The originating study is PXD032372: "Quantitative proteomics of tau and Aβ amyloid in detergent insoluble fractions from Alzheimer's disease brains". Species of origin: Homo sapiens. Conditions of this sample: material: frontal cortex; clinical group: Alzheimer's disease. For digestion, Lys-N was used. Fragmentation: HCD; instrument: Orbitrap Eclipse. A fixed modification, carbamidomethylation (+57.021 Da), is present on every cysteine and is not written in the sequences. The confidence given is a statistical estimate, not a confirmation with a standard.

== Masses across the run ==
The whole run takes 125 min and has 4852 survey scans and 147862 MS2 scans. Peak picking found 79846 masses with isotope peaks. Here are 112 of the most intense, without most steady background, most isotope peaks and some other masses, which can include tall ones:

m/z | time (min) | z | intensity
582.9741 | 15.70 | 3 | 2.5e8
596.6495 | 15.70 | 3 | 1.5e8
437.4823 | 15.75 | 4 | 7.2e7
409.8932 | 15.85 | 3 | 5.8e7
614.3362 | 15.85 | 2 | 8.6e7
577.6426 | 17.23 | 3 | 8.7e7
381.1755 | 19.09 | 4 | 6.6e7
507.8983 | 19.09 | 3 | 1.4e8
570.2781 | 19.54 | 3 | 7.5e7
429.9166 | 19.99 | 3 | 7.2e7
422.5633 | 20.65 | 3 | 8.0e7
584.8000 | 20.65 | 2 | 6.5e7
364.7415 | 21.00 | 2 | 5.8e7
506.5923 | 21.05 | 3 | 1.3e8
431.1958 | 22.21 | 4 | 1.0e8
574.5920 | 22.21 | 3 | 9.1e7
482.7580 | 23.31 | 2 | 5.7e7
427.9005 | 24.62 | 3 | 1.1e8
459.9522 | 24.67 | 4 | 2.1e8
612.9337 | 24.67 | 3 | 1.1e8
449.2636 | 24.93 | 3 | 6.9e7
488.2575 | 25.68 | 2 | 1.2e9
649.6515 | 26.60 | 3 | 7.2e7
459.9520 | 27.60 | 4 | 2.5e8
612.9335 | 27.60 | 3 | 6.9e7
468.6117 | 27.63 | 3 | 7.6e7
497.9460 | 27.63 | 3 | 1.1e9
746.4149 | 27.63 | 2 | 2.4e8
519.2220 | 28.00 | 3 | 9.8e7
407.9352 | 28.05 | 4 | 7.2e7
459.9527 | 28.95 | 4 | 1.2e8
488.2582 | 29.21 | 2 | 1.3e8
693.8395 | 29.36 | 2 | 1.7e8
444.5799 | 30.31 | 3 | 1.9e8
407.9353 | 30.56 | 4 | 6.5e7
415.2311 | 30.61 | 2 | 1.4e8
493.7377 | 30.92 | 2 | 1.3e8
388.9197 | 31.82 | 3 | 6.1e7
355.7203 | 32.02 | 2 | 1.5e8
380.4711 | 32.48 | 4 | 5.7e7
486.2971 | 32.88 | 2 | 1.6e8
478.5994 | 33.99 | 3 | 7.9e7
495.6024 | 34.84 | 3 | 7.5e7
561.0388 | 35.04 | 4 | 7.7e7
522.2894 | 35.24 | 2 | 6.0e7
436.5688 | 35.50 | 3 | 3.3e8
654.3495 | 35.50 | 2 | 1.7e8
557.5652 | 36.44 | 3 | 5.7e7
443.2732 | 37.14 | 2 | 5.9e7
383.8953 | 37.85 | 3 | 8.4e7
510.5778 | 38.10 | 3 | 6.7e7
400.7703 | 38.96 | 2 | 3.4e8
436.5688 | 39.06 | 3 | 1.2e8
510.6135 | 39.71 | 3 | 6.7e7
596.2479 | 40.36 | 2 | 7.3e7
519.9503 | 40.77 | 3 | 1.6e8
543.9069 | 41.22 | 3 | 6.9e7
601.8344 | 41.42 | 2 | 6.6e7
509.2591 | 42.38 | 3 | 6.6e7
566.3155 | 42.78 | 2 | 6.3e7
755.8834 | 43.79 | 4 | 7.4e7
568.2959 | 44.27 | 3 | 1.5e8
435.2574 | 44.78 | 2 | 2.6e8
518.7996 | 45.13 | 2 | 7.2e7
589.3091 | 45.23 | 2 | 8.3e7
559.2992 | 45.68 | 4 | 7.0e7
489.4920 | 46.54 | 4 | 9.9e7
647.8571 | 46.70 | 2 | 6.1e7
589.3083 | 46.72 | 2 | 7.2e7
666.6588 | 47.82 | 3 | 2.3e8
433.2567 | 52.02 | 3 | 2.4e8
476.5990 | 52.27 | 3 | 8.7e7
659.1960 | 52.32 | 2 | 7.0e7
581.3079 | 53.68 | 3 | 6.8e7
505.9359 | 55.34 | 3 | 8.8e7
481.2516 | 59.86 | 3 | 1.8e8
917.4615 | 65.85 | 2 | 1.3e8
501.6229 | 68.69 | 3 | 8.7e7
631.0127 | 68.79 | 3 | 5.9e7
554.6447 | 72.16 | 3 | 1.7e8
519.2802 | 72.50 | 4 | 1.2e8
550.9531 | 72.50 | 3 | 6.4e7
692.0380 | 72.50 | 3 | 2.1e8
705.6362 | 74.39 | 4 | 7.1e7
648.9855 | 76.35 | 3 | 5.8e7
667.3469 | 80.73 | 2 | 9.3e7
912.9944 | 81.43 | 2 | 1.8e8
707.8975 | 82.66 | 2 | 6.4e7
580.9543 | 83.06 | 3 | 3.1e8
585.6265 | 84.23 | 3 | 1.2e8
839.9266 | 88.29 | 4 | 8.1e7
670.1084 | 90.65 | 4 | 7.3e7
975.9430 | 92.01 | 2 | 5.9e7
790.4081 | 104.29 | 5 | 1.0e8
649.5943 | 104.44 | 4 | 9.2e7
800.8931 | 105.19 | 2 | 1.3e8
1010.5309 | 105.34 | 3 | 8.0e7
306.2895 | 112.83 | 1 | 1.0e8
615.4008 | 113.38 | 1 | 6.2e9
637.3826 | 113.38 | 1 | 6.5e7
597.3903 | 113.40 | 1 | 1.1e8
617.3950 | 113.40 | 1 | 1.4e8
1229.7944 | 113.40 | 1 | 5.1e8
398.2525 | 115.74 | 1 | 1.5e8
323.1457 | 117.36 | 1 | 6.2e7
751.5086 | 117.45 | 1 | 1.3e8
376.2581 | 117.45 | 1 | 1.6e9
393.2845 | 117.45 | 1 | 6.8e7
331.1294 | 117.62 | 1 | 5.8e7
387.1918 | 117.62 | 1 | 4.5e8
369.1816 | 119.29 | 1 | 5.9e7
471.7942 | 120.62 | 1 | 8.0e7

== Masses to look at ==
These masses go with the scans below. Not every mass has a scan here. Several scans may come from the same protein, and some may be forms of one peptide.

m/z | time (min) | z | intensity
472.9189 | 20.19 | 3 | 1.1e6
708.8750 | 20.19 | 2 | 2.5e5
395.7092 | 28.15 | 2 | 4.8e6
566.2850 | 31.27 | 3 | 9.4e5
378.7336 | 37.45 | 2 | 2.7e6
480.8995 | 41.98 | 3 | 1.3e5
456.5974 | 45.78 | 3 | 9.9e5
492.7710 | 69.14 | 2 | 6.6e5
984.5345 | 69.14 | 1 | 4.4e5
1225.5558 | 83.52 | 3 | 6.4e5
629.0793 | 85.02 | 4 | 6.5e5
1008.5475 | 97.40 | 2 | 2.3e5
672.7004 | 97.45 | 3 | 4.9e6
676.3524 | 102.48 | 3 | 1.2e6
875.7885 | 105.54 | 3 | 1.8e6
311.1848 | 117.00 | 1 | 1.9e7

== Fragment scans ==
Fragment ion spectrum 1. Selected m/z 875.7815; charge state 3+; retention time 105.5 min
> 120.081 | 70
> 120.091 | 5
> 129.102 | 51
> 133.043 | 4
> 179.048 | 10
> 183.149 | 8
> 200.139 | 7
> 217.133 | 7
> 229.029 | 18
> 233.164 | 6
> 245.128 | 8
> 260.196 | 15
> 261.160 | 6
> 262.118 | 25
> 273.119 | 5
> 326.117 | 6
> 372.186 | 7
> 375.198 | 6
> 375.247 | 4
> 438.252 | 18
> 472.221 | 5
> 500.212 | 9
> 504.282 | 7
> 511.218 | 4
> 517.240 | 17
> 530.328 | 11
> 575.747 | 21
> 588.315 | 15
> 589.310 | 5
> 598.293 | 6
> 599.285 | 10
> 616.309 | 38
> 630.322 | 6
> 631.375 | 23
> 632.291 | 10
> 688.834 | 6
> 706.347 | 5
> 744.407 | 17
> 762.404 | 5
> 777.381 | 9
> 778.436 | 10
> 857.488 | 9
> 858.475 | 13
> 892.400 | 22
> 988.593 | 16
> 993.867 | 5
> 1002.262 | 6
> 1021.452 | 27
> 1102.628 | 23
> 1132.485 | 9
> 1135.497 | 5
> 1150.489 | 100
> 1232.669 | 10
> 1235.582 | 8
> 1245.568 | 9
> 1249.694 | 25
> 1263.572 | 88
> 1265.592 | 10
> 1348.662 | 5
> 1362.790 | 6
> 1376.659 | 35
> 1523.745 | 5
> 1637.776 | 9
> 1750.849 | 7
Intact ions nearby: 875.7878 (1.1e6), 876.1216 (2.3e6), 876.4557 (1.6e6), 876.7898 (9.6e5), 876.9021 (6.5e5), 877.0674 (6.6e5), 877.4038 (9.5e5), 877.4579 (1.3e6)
Proposed peptide: KFVESDADEELLFNIPFTGNVKL, 99%
Source protein: PITH domain-containing protein 1 (PITHD1, Q9GZP4)
Assigned peaks: 1150.489 = b(10) | 1263.572 = b(11) | 120.081 = imm. F | 616.309 = int PFTGNV | 1376.659 = b(12) | 1021.452 = b(9) | 1249.694 = y(11) | 262.118 = int FN | 1102.628 = y(10) | 631.375 = y(6) | 892.400 = b(8) | 575.747 = b(10)²⁺ | 438.252 = y(8)²⁺ | 517.240 = int PFTGN | 988.593 = y(9) | 260.196 = y(2) | 858.475 = y(8)-NH3 | 530.328 = y(5) | 1232.669 = y(11)-NH3 | 632.291 = b(11)²⁺ | 778.436 = y(7) | 777.381 = b(7) | 1637.776 = b(14) | 1245.568 = b(11)-H2O | 857.488 = y(8)-H2O | 1132.485 = b(10)-H2O | 1235.582 = a(11) | 245.128 = int PF | 217.133 = int PF-CO | 372.186 = int TGNV | 1750.849 = b(15) | 504.282 = b(4) | 688.834 = b(12)²⁺ | 261.160 = int LF | 233.164 = int LF-CO | 1362.790 = y(12) | 1348.662 = a(12) | 273.119 = int TGN | 706.347 = b(6) | 1523.745 = b(13) | 511.218 = b(9)²⁺

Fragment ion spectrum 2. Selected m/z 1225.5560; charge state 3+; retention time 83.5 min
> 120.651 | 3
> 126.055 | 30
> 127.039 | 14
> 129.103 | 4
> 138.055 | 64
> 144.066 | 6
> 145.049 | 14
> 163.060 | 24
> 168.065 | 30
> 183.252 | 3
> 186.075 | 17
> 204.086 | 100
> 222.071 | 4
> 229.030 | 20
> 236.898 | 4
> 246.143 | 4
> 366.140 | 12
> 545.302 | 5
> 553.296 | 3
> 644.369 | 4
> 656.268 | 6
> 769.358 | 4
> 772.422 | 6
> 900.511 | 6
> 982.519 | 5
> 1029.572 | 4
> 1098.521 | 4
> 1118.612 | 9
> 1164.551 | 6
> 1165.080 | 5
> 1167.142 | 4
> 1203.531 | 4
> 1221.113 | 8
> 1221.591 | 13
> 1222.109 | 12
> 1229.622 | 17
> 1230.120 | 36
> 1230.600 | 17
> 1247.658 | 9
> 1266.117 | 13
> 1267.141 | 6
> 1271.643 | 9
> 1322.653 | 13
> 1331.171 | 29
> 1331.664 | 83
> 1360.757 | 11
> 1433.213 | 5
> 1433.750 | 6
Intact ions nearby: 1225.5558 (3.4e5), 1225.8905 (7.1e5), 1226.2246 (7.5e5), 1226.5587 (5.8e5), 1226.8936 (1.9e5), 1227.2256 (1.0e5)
Proposed peptide: KTLSDVQKFAEIN[+1216.4229]GSALCSYNL, 90%
Source protein: Choline transporter-like protein 1 (SLC44A1, Q8WWI5)
Assigned peaks: 204.086 = HexNAc | 1331.664 = Y1²⁺ iso1 | 138.055 = HexNAc fragment | 1230.120 = Y0²⁺ iso1 | 168.065 = HexNAc-2H2O | 1331.171 = Y1²⁺ | 1229.622 = Y0²⁺ | 186.075 = HexNAc-H2O | 366.140 = HexHexNAc | 1360.757 = b(12) | 1118.612 = b(10) | 1247.658 = b(11) | 144.066 = HexNAc fragment | 656.268 = y(5) | 900.511 = b(8) | 772.422 = b(7) | 545.302 = b(5) | 769.358 = y(6) | 246.143 = y(2) | 644.369 = b(6) | 1098.521 = b(20)-NH3²⁺ | 1029.572 = b(9)-H2O

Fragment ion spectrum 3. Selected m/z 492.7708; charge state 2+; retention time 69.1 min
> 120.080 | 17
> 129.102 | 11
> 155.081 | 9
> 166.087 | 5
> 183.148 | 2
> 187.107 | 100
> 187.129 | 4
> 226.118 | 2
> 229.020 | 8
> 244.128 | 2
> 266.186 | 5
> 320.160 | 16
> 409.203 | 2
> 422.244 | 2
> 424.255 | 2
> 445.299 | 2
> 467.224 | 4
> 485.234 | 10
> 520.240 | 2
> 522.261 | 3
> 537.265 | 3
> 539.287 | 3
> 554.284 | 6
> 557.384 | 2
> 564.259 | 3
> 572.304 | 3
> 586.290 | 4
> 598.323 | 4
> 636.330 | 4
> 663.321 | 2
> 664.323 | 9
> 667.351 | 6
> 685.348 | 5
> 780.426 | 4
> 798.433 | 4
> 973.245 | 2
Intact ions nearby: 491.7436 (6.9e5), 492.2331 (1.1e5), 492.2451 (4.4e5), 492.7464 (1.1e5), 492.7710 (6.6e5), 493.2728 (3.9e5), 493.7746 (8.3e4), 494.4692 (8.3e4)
Proposed peptide: [+42.0106]-ADKQISLPA, 99%
Source protein: Mitochondrial glutamate carrier 1 (SLC25A22, Q9H936)
Assigned peaks: 187.107 = y(2) | 485.234 = b(4) | 685.348 = b(6) | 598.323 = b(5) | 467.224 = b(4)-H2O | 798.433 = b(7) | 780.426 = b(7)-H2O | 244.128 = int DK

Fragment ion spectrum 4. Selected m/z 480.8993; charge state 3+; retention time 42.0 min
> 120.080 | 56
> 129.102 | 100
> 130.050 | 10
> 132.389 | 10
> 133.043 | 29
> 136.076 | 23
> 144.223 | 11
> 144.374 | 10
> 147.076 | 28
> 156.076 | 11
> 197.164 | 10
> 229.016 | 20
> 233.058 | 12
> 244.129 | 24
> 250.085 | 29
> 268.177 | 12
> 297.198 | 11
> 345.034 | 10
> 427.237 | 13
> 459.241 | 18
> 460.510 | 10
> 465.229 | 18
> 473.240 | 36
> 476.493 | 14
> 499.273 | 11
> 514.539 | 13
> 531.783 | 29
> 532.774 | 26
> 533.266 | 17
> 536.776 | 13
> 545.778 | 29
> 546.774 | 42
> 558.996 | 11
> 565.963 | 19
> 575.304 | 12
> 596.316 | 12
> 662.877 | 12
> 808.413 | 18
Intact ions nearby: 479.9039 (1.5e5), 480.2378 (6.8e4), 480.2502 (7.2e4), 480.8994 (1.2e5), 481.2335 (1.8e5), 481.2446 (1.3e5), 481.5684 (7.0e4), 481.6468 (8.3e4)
Proposed peptide: KQWHVEHFVCA, 90%
Source protein: LIM and senescent cell antigen-like-containing domain protein 1 (LIMS1, P48059) (or a close relative)
Assigned peaks: 120.080 = b(2)-H2O²⁺ | 546.774 = b(8)²⁺ | 473.240 = b(7)²⁺ | 250.085 = y(2) | 133.043 = imm. C(cam) | 808.413 = b(6)

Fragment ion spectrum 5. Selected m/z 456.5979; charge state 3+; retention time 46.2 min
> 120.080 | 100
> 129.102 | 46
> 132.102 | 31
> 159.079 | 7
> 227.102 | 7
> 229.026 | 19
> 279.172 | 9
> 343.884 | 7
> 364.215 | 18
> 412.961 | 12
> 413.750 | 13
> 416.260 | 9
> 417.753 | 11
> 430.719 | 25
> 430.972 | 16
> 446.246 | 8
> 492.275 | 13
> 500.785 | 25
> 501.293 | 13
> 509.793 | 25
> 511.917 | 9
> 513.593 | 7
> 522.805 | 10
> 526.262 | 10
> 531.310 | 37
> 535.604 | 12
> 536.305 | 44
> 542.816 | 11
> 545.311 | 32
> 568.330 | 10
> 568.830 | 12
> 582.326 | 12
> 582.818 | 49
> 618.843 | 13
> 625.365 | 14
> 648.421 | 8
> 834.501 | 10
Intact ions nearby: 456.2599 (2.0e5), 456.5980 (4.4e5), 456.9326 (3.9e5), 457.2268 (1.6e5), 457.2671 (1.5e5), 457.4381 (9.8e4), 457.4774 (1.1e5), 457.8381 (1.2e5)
Proposed peptide: KILRHEGPSAFL, 90%
Source protein: Mitochondrial glutamate carrier 1 (SLC25A22, Q9H936)
Assigned peaks: 120.080 = imm. F | 536.305 = b(10)-H2O²⁺ | 545.311 = b(10)²⁺ | 132.102 = y(1) | 509.793 = b(9)²⁺ | 500.785 = b(9)-H2O²⁺ | 618.843 = b(11)²⁺ | 417.753 = b(7)²⁺ | 834.501 = b(7) | 279.172 = y(2) | 648.421 = b(5)

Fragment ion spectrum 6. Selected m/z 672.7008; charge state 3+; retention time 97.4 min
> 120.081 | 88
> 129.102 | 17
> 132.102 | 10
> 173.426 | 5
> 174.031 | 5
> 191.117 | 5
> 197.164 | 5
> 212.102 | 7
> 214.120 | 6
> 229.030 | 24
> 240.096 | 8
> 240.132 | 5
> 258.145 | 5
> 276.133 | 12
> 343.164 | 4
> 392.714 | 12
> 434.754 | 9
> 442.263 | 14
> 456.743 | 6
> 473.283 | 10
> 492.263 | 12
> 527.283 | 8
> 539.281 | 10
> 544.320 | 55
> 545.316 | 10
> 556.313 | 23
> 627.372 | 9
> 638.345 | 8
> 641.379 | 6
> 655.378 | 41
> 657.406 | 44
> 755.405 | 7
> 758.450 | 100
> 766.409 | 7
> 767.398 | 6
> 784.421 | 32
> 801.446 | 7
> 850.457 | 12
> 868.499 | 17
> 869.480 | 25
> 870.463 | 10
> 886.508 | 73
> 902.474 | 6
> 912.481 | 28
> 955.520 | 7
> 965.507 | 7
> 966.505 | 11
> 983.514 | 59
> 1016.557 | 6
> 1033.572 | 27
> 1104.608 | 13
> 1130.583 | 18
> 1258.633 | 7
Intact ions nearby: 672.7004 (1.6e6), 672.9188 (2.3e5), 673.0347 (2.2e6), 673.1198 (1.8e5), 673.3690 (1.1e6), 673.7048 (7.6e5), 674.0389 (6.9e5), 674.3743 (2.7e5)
Proposed peptide: KEAINVEQAFQTIARNAL, 99%
Source protein: Ras-related protein Rab-7a (RAB7A, P51149)
Assigned peaks: 758.450 = y(7) | 120.081 = imm. F | 886.508 = y(8) | 983.514 = b(9) | 544.320 = y(5) | 657.406 = y(6) | 655.378 = b(6) | 784.421 = b(7) | 912.481 = b(8) | 1033.572 = y(9) | 869.480 = y(8)-NH3 | 556.313 = b(5) | 1130.583 = b(10) | 868.499 = y(8)-H2O | 442.263 = b(4) | 1104.608 = y(10) | 850.457 = b(15)²⁺ | 276.133 = int FQ | 392.714 = b(7)²⁺ | 492.263 = b(9)²⁺ | 132.102 = y(1) | 473.283 = y(4) | 539.281 = b(5)-NH3 | 434.754 = y(8)-H2O²⁺ | 638.345 = b(6)-NH3 | 965.507 = b(9)-H2O | 1258.633 = b(11) | 766.409 = b(7)-H2O | 955.520 = a(9) | 456.743 = b(8)²⁺ | 1016.557 = y(9)-NH3 | 214.120 = int NV | 767.398 = b(7)-NH3 | 258.145 = b(2) | 240.132 = b(2)-H2O | 343.164 = int NVE

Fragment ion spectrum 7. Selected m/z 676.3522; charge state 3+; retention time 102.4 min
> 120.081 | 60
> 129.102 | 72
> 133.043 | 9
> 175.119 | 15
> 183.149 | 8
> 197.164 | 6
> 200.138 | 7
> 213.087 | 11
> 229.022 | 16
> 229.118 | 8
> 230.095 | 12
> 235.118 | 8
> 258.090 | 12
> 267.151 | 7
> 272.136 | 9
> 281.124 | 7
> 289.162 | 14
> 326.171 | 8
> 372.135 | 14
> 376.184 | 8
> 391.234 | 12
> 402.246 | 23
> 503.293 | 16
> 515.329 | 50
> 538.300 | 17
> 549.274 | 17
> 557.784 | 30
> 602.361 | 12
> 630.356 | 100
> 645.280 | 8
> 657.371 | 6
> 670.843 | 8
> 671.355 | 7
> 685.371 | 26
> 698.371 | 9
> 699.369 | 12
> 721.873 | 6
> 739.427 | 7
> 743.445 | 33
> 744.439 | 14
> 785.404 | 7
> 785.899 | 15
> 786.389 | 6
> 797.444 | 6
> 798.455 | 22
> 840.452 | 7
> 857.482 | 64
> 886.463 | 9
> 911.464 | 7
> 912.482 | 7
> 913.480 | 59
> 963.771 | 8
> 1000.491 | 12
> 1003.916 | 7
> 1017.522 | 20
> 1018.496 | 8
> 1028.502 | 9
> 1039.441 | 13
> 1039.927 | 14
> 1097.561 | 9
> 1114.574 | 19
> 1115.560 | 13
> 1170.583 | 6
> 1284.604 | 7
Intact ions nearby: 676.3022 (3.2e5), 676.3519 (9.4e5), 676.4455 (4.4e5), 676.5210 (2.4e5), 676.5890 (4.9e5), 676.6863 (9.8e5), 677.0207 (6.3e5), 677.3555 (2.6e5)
Proposed peptide: KYVFFLDPCNLDLINR, 99%
Source protein: Choline transporter-like protein 1 (SLC44A1, Q8WWI5)
Assigned peaks: 630.356 = y(5) | 857.482 = y(7) | 120.081 = imm. F | 913.480 = b(7) | 515.329 = y(4) | 743.445 = y(6) | 557.784 = y(9)²⁺ | 685.371 = b(5) | 402.246 = y(3) | 798.455 = b(6) | 1017.522 = y(8) | 1114.574 = y(9) | 549.274 = y(9)-NH3²⁺ | 538.300 = b(4) | 175.119 = y(1) | 289.162 = y(2) | 372.135 = int PCN | 258.090 = int PC | 1000.491 = y(8)-NH3 | 230.095 = int PC-CO | 391.234 = b(3) | 213.087 = int DP | 133.043 = imm. C(cam) | 272.136 = y(2)-NH3 | 376.184 = int FLD | 229.118 = int LD | 326.171 = int LDP | 1284.604 = b(10) | 840.452 = y(7)-NH3 | 657.371 = a(5)

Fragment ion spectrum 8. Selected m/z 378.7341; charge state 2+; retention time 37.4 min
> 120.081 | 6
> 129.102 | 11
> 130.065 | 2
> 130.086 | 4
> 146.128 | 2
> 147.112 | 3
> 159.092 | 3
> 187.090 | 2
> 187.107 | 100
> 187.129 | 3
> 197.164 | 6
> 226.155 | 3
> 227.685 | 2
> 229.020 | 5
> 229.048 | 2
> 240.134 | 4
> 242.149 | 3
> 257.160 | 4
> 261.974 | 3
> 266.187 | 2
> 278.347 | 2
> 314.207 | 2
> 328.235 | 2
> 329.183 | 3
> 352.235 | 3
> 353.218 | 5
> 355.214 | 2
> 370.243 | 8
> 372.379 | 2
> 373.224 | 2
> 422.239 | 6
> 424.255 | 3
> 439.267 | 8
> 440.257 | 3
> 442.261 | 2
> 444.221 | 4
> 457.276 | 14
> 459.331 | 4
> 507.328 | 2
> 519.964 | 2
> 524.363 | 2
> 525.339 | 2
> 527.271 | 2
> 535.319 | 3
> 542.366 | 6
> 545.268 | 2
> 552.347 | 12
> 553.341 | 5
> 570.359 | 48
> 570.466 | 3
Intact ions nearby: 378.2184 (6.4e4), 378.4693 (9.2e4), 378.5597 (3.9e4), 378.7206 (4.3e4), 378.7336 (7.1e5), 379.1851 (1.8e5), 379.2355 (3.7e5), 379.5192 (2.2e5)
Relative to scan 3, the neutral mass is about 228.07 Da lighter. Shared peaks include scan 3's y(2). Moved by the same mass: scan 3's b(4) to 257.160 (b(2) here), b(5) to 370.243 (b(3) here), b(6) to 457.276 (b(4) here), b(7) to 570.359 (b(5) here).
Proposed peptide: KQISLPA, 95%
Source protein: Mitochondrial glutamate carrier 1 (SLC25A22, Q9H936)
Assigned peaks: 187.107 = y(2) | 570.359 = b(5) | 457.276 = b(4) | 552.347 = b(5)-H2O | 370.243 = b(3) | 439.267 = b(4)-H2O | 542.366 = a(5) | 353.218 = b(3)-NH3 | 240.134 = b(2)-NH3 | 257.160 = b(2) | 242.149 = int QI | 352.235 = b(3)-H2O | 329.183 = int QIS | 314.207 = int ISL

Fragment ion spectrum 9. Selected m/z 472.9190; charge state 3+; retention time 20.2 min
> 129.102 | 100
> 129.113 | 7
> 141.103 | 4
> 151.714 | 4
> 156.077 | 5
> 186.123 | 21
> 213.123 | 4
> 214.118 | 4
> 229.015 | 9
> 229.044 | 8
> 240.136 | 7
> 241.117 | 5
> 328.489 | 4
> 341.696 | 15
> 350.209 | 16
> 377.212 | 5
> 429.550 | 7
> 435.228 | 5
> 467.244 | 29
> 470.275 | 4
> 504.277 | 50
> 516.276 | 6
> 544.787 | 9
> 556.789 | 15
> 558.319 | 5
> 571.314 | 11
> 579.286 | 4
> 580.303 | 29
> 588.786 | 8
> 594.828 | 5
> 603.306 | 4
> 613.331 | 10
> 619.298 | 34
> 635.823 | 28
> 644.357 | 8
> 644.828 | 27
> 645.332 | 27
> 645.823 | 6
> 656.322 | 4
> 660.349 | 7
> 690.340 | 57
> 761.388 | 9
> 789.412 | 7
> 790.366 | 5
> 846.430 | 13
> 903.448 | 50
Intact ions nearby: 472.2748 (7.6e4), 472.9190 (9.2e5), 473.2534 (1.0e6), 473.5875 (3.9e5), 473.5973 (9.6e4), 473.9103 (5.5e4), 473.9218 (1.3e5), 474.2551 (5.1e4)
Proposed peptide: KEAGKGGVADSREL, 99%
Source protein: Choline transporter-like protein 1 (SLC44A1, Q8WWI5)
Assigned peaks: 690.340 = y(6) | 504.277 = y(4) | 903.448 = y(9) | 619.298 = y(5) | 580.303 = y(12)²⁺ | 467.244 = parent-NH3³⁺ | 635.823 = y(13)-H2O²⁺ | 645.332 = y(13)²⁺ iso1 | 644.828 = y(13)²⁺ | 186.123 = int GK | 846.430 = y(8) | 571.314 = b(6) | 544.787 = y(11)²⁺ | 129.113 = imm. R | 240.136 = b(2)-H2O | 789.412 = y(7) | 516.276 = y(10)²⁺ | 241.117 = b(2)-NH3 | 214.118 = int GGV

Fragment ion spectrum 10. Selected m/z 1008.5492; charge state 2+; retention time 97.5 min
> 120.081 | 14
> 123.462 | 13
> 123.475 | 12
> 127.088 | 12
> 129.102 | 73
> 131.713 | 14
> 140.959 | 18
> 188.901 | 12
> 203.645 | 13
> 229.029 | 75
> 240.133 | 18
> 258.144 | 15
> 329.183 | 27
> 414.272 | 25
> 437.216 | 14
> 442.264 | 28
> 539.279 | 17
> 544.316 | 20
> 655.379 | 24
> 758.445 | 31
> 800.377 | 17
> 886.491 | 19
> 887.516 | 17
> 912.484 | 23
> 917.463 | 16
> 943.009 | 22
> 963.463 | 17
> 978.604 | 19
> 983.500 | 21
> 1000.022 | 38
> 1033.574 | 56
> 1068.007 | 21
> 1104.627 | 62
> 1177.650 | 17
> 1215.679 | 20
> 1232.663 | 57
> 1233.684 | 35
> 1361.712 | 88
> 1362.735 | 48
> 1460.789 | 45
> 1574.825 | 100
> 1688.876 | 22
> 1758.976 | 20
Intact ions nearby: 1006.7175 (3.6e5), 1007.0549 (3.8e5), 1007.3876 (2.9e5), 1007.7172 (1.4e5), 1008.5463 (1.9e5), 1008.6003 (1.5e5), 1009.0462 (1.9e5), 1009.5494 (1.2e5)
Same neutral mass as scan 6, at another charge and at about the same time. The peaks in common include scan 6's b(4), b(6), b(8), b(9), y(5), y(7), y(9) and y(10).
Proposed peptide: KEAINVEQAFQTIARNAL, 99%
Source protein: Ras-related protein Rab-7a (RAB7A, P51149)
Assigned peaks: 1574.825 = y(14) | 1361.712 = y(12) | 1104.627 = y(10) | 1232.663 = y(11) | 1033.574 = y(9) | 1460.789 = y(13) | 1000.022 = parent-NH3²⁺ | 758.445 = y(7) | 442.264 = b(4) | 329.183 = b(3) | 414.272 = a(4) | 655.379 = b(6) | 912.484 = b(8) | 943.009 = b(17)²⁺ | 983.500 = b(9) | 544.316 = y(5) | 1758.976 = y(16) | 240.133 = b(2)-H2O | 539.279 = b(5)-NH3 | 258.144 = b(2) | 120.081 = imm. F

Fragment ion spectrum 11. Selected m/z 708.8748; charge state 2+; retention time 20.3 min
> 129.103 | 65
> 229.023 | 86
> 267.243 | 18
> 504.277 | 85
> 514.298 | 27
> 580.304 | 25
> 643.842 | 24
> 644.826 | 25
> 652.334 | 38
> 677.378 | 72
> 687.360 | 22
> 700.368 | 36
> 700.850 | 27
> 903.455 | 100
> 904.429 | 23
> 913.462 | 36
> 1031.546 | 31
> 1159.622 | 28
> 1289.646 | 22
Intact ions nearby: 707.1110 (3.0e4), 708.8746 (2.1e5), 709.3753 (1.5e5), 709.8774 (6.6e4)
Same neutral mass as scan 9, in a different charge state and at about the same time. The peaks in common include scan 9's y(4), y(9), y(12)²⁺ and y(13)²⁺.
Proposed peptide: KEAGKGGVADSREL, 90%
Source protein: Choline transporter-like protein 1 (SLC44A1, Q8WWI5)
Assigned peaks: 903.455 = y(9) | 504.277 = y(4) | 700.368 = parent-NH3²⁺ | 913.462 = b(10) | 1031.546 = y(10) | 1159.622 = y(12) | 514.298 = b(5) | 580.304 = y(12)²⁺ | 644.826 = y(13)²⁺

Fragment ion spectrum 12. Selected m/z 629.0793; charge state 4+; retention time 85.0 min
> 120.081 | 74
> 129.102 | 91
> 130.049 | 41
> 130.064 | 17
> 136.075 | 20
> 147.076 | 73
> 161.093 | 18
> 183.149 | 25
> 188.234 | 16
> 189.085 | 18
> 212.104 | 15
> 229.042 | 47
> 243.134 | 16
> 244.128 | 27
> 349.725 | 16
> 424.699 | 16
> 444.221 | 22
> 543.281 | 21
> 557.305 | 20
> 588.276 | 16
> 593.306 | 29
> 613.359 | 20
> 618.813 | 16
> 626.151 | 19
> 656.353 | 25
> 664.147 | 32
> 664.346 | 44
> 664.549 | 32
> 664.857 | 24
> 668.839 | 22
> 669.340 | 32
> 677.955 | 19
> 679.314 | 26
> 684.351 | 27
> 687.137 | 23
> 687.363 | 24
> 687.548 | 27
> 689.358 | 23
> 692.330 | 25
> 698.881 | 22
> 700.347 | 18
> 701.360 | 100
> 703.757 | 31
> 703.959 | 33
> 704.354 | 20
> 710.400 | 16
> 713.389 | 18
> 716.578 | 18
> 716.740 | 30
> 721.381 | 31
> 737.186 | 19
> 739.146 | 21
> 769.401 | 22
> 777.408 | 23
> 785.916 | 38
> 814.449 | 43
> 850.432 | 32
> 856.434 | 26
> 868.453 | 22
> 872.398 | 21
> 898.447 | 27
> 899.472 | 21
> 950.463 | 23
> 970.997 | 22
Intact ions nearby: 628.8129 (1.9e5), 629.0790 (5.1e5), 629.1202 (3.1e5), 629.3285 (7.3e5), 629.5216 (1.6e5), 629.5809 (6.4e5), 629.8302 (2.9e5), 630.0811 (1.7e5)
Proposed peptide: KEWSGLLEELARNGQIDKEAVQ, 90%
Source protein: ATP-dependent 6-phosphofructokinase, platelet type (PFKP, Q01813)
Assigned peaks: 701.360 = b(6) | 147.076 = y(1) | 814.449 = b(7) | 130.049 = y(1)-NH3 | 785.916 = y(14)²⁺ | 850.432 = y(15)²⁺ | 721.381 = y(13)²⁺ | 593.306 = b(10)²⁺ | 898.447 = y(16)-NH3²⁺ | 856.434 = b(15)²⁺ | 664.857 = y(12)²⁺ | 689.358 = y(6) | 777.408 = y(14)-NH3²⁺ | 444.221 = b(3) | 588.276 = b(5)

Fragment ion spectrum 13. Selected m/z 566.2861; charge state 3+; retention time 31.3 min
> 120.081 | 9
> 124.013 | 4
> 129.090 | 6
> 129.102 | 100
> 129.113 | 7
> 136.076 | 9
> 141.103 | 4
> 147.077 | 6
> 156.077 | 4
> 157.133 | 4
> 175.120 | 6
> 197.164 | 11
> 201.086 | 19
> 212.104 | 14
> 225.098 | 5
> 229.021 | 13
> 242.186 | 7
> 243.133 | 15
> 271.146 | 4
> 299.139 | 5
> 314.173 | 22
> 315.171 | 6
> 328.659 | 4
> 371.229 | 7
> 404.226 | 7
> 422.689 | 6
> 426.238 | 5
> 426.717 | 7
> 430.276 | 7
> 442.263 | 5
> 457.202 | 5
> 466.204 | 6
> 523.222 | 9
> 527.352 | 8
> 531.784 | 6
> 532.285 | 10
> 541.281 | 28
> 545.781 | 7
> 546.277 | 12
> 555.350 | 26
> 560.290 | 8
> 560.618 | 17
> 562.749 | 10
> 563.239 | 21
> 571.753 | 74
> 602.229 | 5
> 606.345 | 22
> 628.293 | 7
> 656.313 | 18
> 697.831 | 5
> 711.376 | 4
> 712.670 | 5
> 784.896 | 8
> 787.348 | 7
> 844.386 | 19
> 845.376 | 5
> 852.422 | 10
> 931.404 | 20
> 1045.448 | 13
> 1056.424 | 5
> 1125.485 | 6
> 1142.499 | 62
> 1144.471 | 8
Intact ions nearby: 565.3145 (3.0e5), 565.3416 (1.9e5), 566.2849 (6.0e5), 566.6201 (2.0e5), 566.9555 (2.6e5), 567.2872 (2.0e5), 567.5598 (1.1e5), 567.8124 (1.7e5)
Proposed peptide: KLEAIPNSGMDHTQR, 99%
Source protein: Choline transporter-like protein 1 (SLC44A1, Q8WWI5)
Assigned peaks: 571.753 = y(10)²⁺ | 1142.499 = y(10) | 541.281 = y(4) | 555.350 = b(5) | 314.173 = int LEA | 563.239 = y(10)-NH3²⁺ | 931.404 = y(8) | 844.386 = y(7) | 201.086 = int EA | 656.313 = y(5) | 560.618 = parent-NH3³⁺ | 243.133 = int LE | 212.104 = int PN | 1045.448 = y(9) | 562.749 = y(10)-H2O²⁺ | 523.222 = y(9)²⁺ | 527.352 = a(5) | 560.290 = parent-H2O³⁺ | 242.186 = b(2) | 404.226 = y(3) | 371.229 = b(3) | 628.293 = y(11)²⁺ | 129.113 = imm. R | 787.348 = y(6) | 422.689 = y(7)²⁺ | 1125.485 = y(10)-NH3 | 175.120 = y(1) | 466.204 = y(8)²⁺ | 457.202 = y(8)-H2O²⁺ | 442.263 = b(4) | 697.831 = b(13)²⁺ | 271.146 = y(4)²⁺ | 328.659 = y(5)²⁺

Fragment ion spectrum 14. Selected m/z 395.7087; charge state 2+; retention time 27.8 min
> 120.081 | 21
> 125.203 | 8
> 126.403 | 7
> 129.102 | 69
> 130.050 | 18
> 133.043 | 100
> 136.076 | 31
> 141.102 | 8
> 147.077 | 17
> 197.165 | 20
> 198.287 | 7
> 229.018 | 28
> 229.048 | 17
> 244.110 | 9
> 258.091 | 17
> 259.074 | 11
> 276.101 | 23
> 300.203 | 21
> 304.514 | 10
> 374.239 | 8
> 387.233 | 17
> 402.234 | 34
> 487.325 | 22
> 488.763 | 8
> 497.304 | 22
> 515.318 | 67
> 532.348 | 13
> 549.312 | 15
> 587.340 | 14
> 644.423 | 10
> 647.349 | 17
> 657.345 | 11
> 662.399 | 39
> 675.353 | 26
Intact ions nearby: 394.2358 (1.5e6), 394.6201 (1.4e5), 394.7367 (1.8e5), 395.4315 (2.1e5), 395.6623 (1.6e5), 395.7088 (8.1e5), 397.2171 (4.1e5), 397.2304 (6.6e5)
Proposed peptide: KSSVLCP, 80%
Source protein: Choline transporter-like protein 1 (SLC44A1, Q8WWI5), if the peptide is right
Assigned peaks: 133.043 = imm. C(cam) | 515.318 = b(5) | 402.234 = b(4) | 675.353 = b(6) | 276.101 = y(2) | 487.325 = a(5) | 497.304 = b(5)-H2O | 258.091 = y(2)-H2O | 657.345 = b(6)-H2O | 374.239 = a(4)

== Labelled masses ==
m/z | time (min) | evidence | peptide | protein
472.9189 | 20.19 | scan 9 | KEAGKGGVADSREL | SLC44A1
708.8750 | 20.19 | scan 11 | KEAGKGGVADSREL | SLC44A1
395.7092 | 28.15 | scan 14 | KSSVLCP (uncertain) | SLC44A1, if the peptide is right
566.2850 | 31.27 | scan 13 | KLEAIPNSGMDHTQR | SLC44A1
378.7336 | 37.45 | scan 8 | KQISLPA | SLC25A22
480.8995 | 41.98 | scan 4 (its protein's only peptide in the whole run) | KQWHVEHFVCA | LIMS1 (or a close relative) (rests on one peptide)
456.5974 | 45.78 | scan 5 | KILRHEGPSAFL | SLC25A22
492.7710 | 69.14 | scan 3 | [+42.0106]-ADKQISLPA | SLC25A22
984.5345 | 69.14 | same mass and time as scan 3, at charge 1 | [+42.0106]-ADKQISLPA | SLC25A22
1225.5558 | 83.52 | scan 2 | KTLSDVQKFAEIN[+1216.4229]GSALCSYNL | SLC44A1
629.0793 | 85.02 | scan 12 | KEWSGLLEELARNGQIDKEAVQ | PFKP
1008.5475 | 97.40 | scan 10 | KEAINVEQAFQTIARNAL | RAB7A
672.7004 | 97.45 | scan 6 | KEAINVEQAFQTIARNAL | RAB7A
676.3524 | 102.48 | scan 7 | KYVFFLDPCNLDLINR | SLC44A1
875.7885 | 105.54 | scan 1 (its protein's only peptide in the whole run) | KFVESDADEELLFNIPFTGNVKL | PITHD1 (rests on one peptide)
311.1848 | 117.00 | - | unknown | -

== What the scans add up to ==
- Scans 2, 7, 9, 11 and 13: 4 peptides of Choline transporter-like protein 1 (SLC44A1, Q8WWI5). These scans cover residues 75-105, 123-144 and 634-647 of its 657 residues. Scan 14 may belong here too.
- Scans 3, 5 and 8: 3 peptides of Mitochondrial glutamate carrier 1 (SLC25A22, Q9H936). These scans cover residues 2-10 and 274-285 of its 323 residues.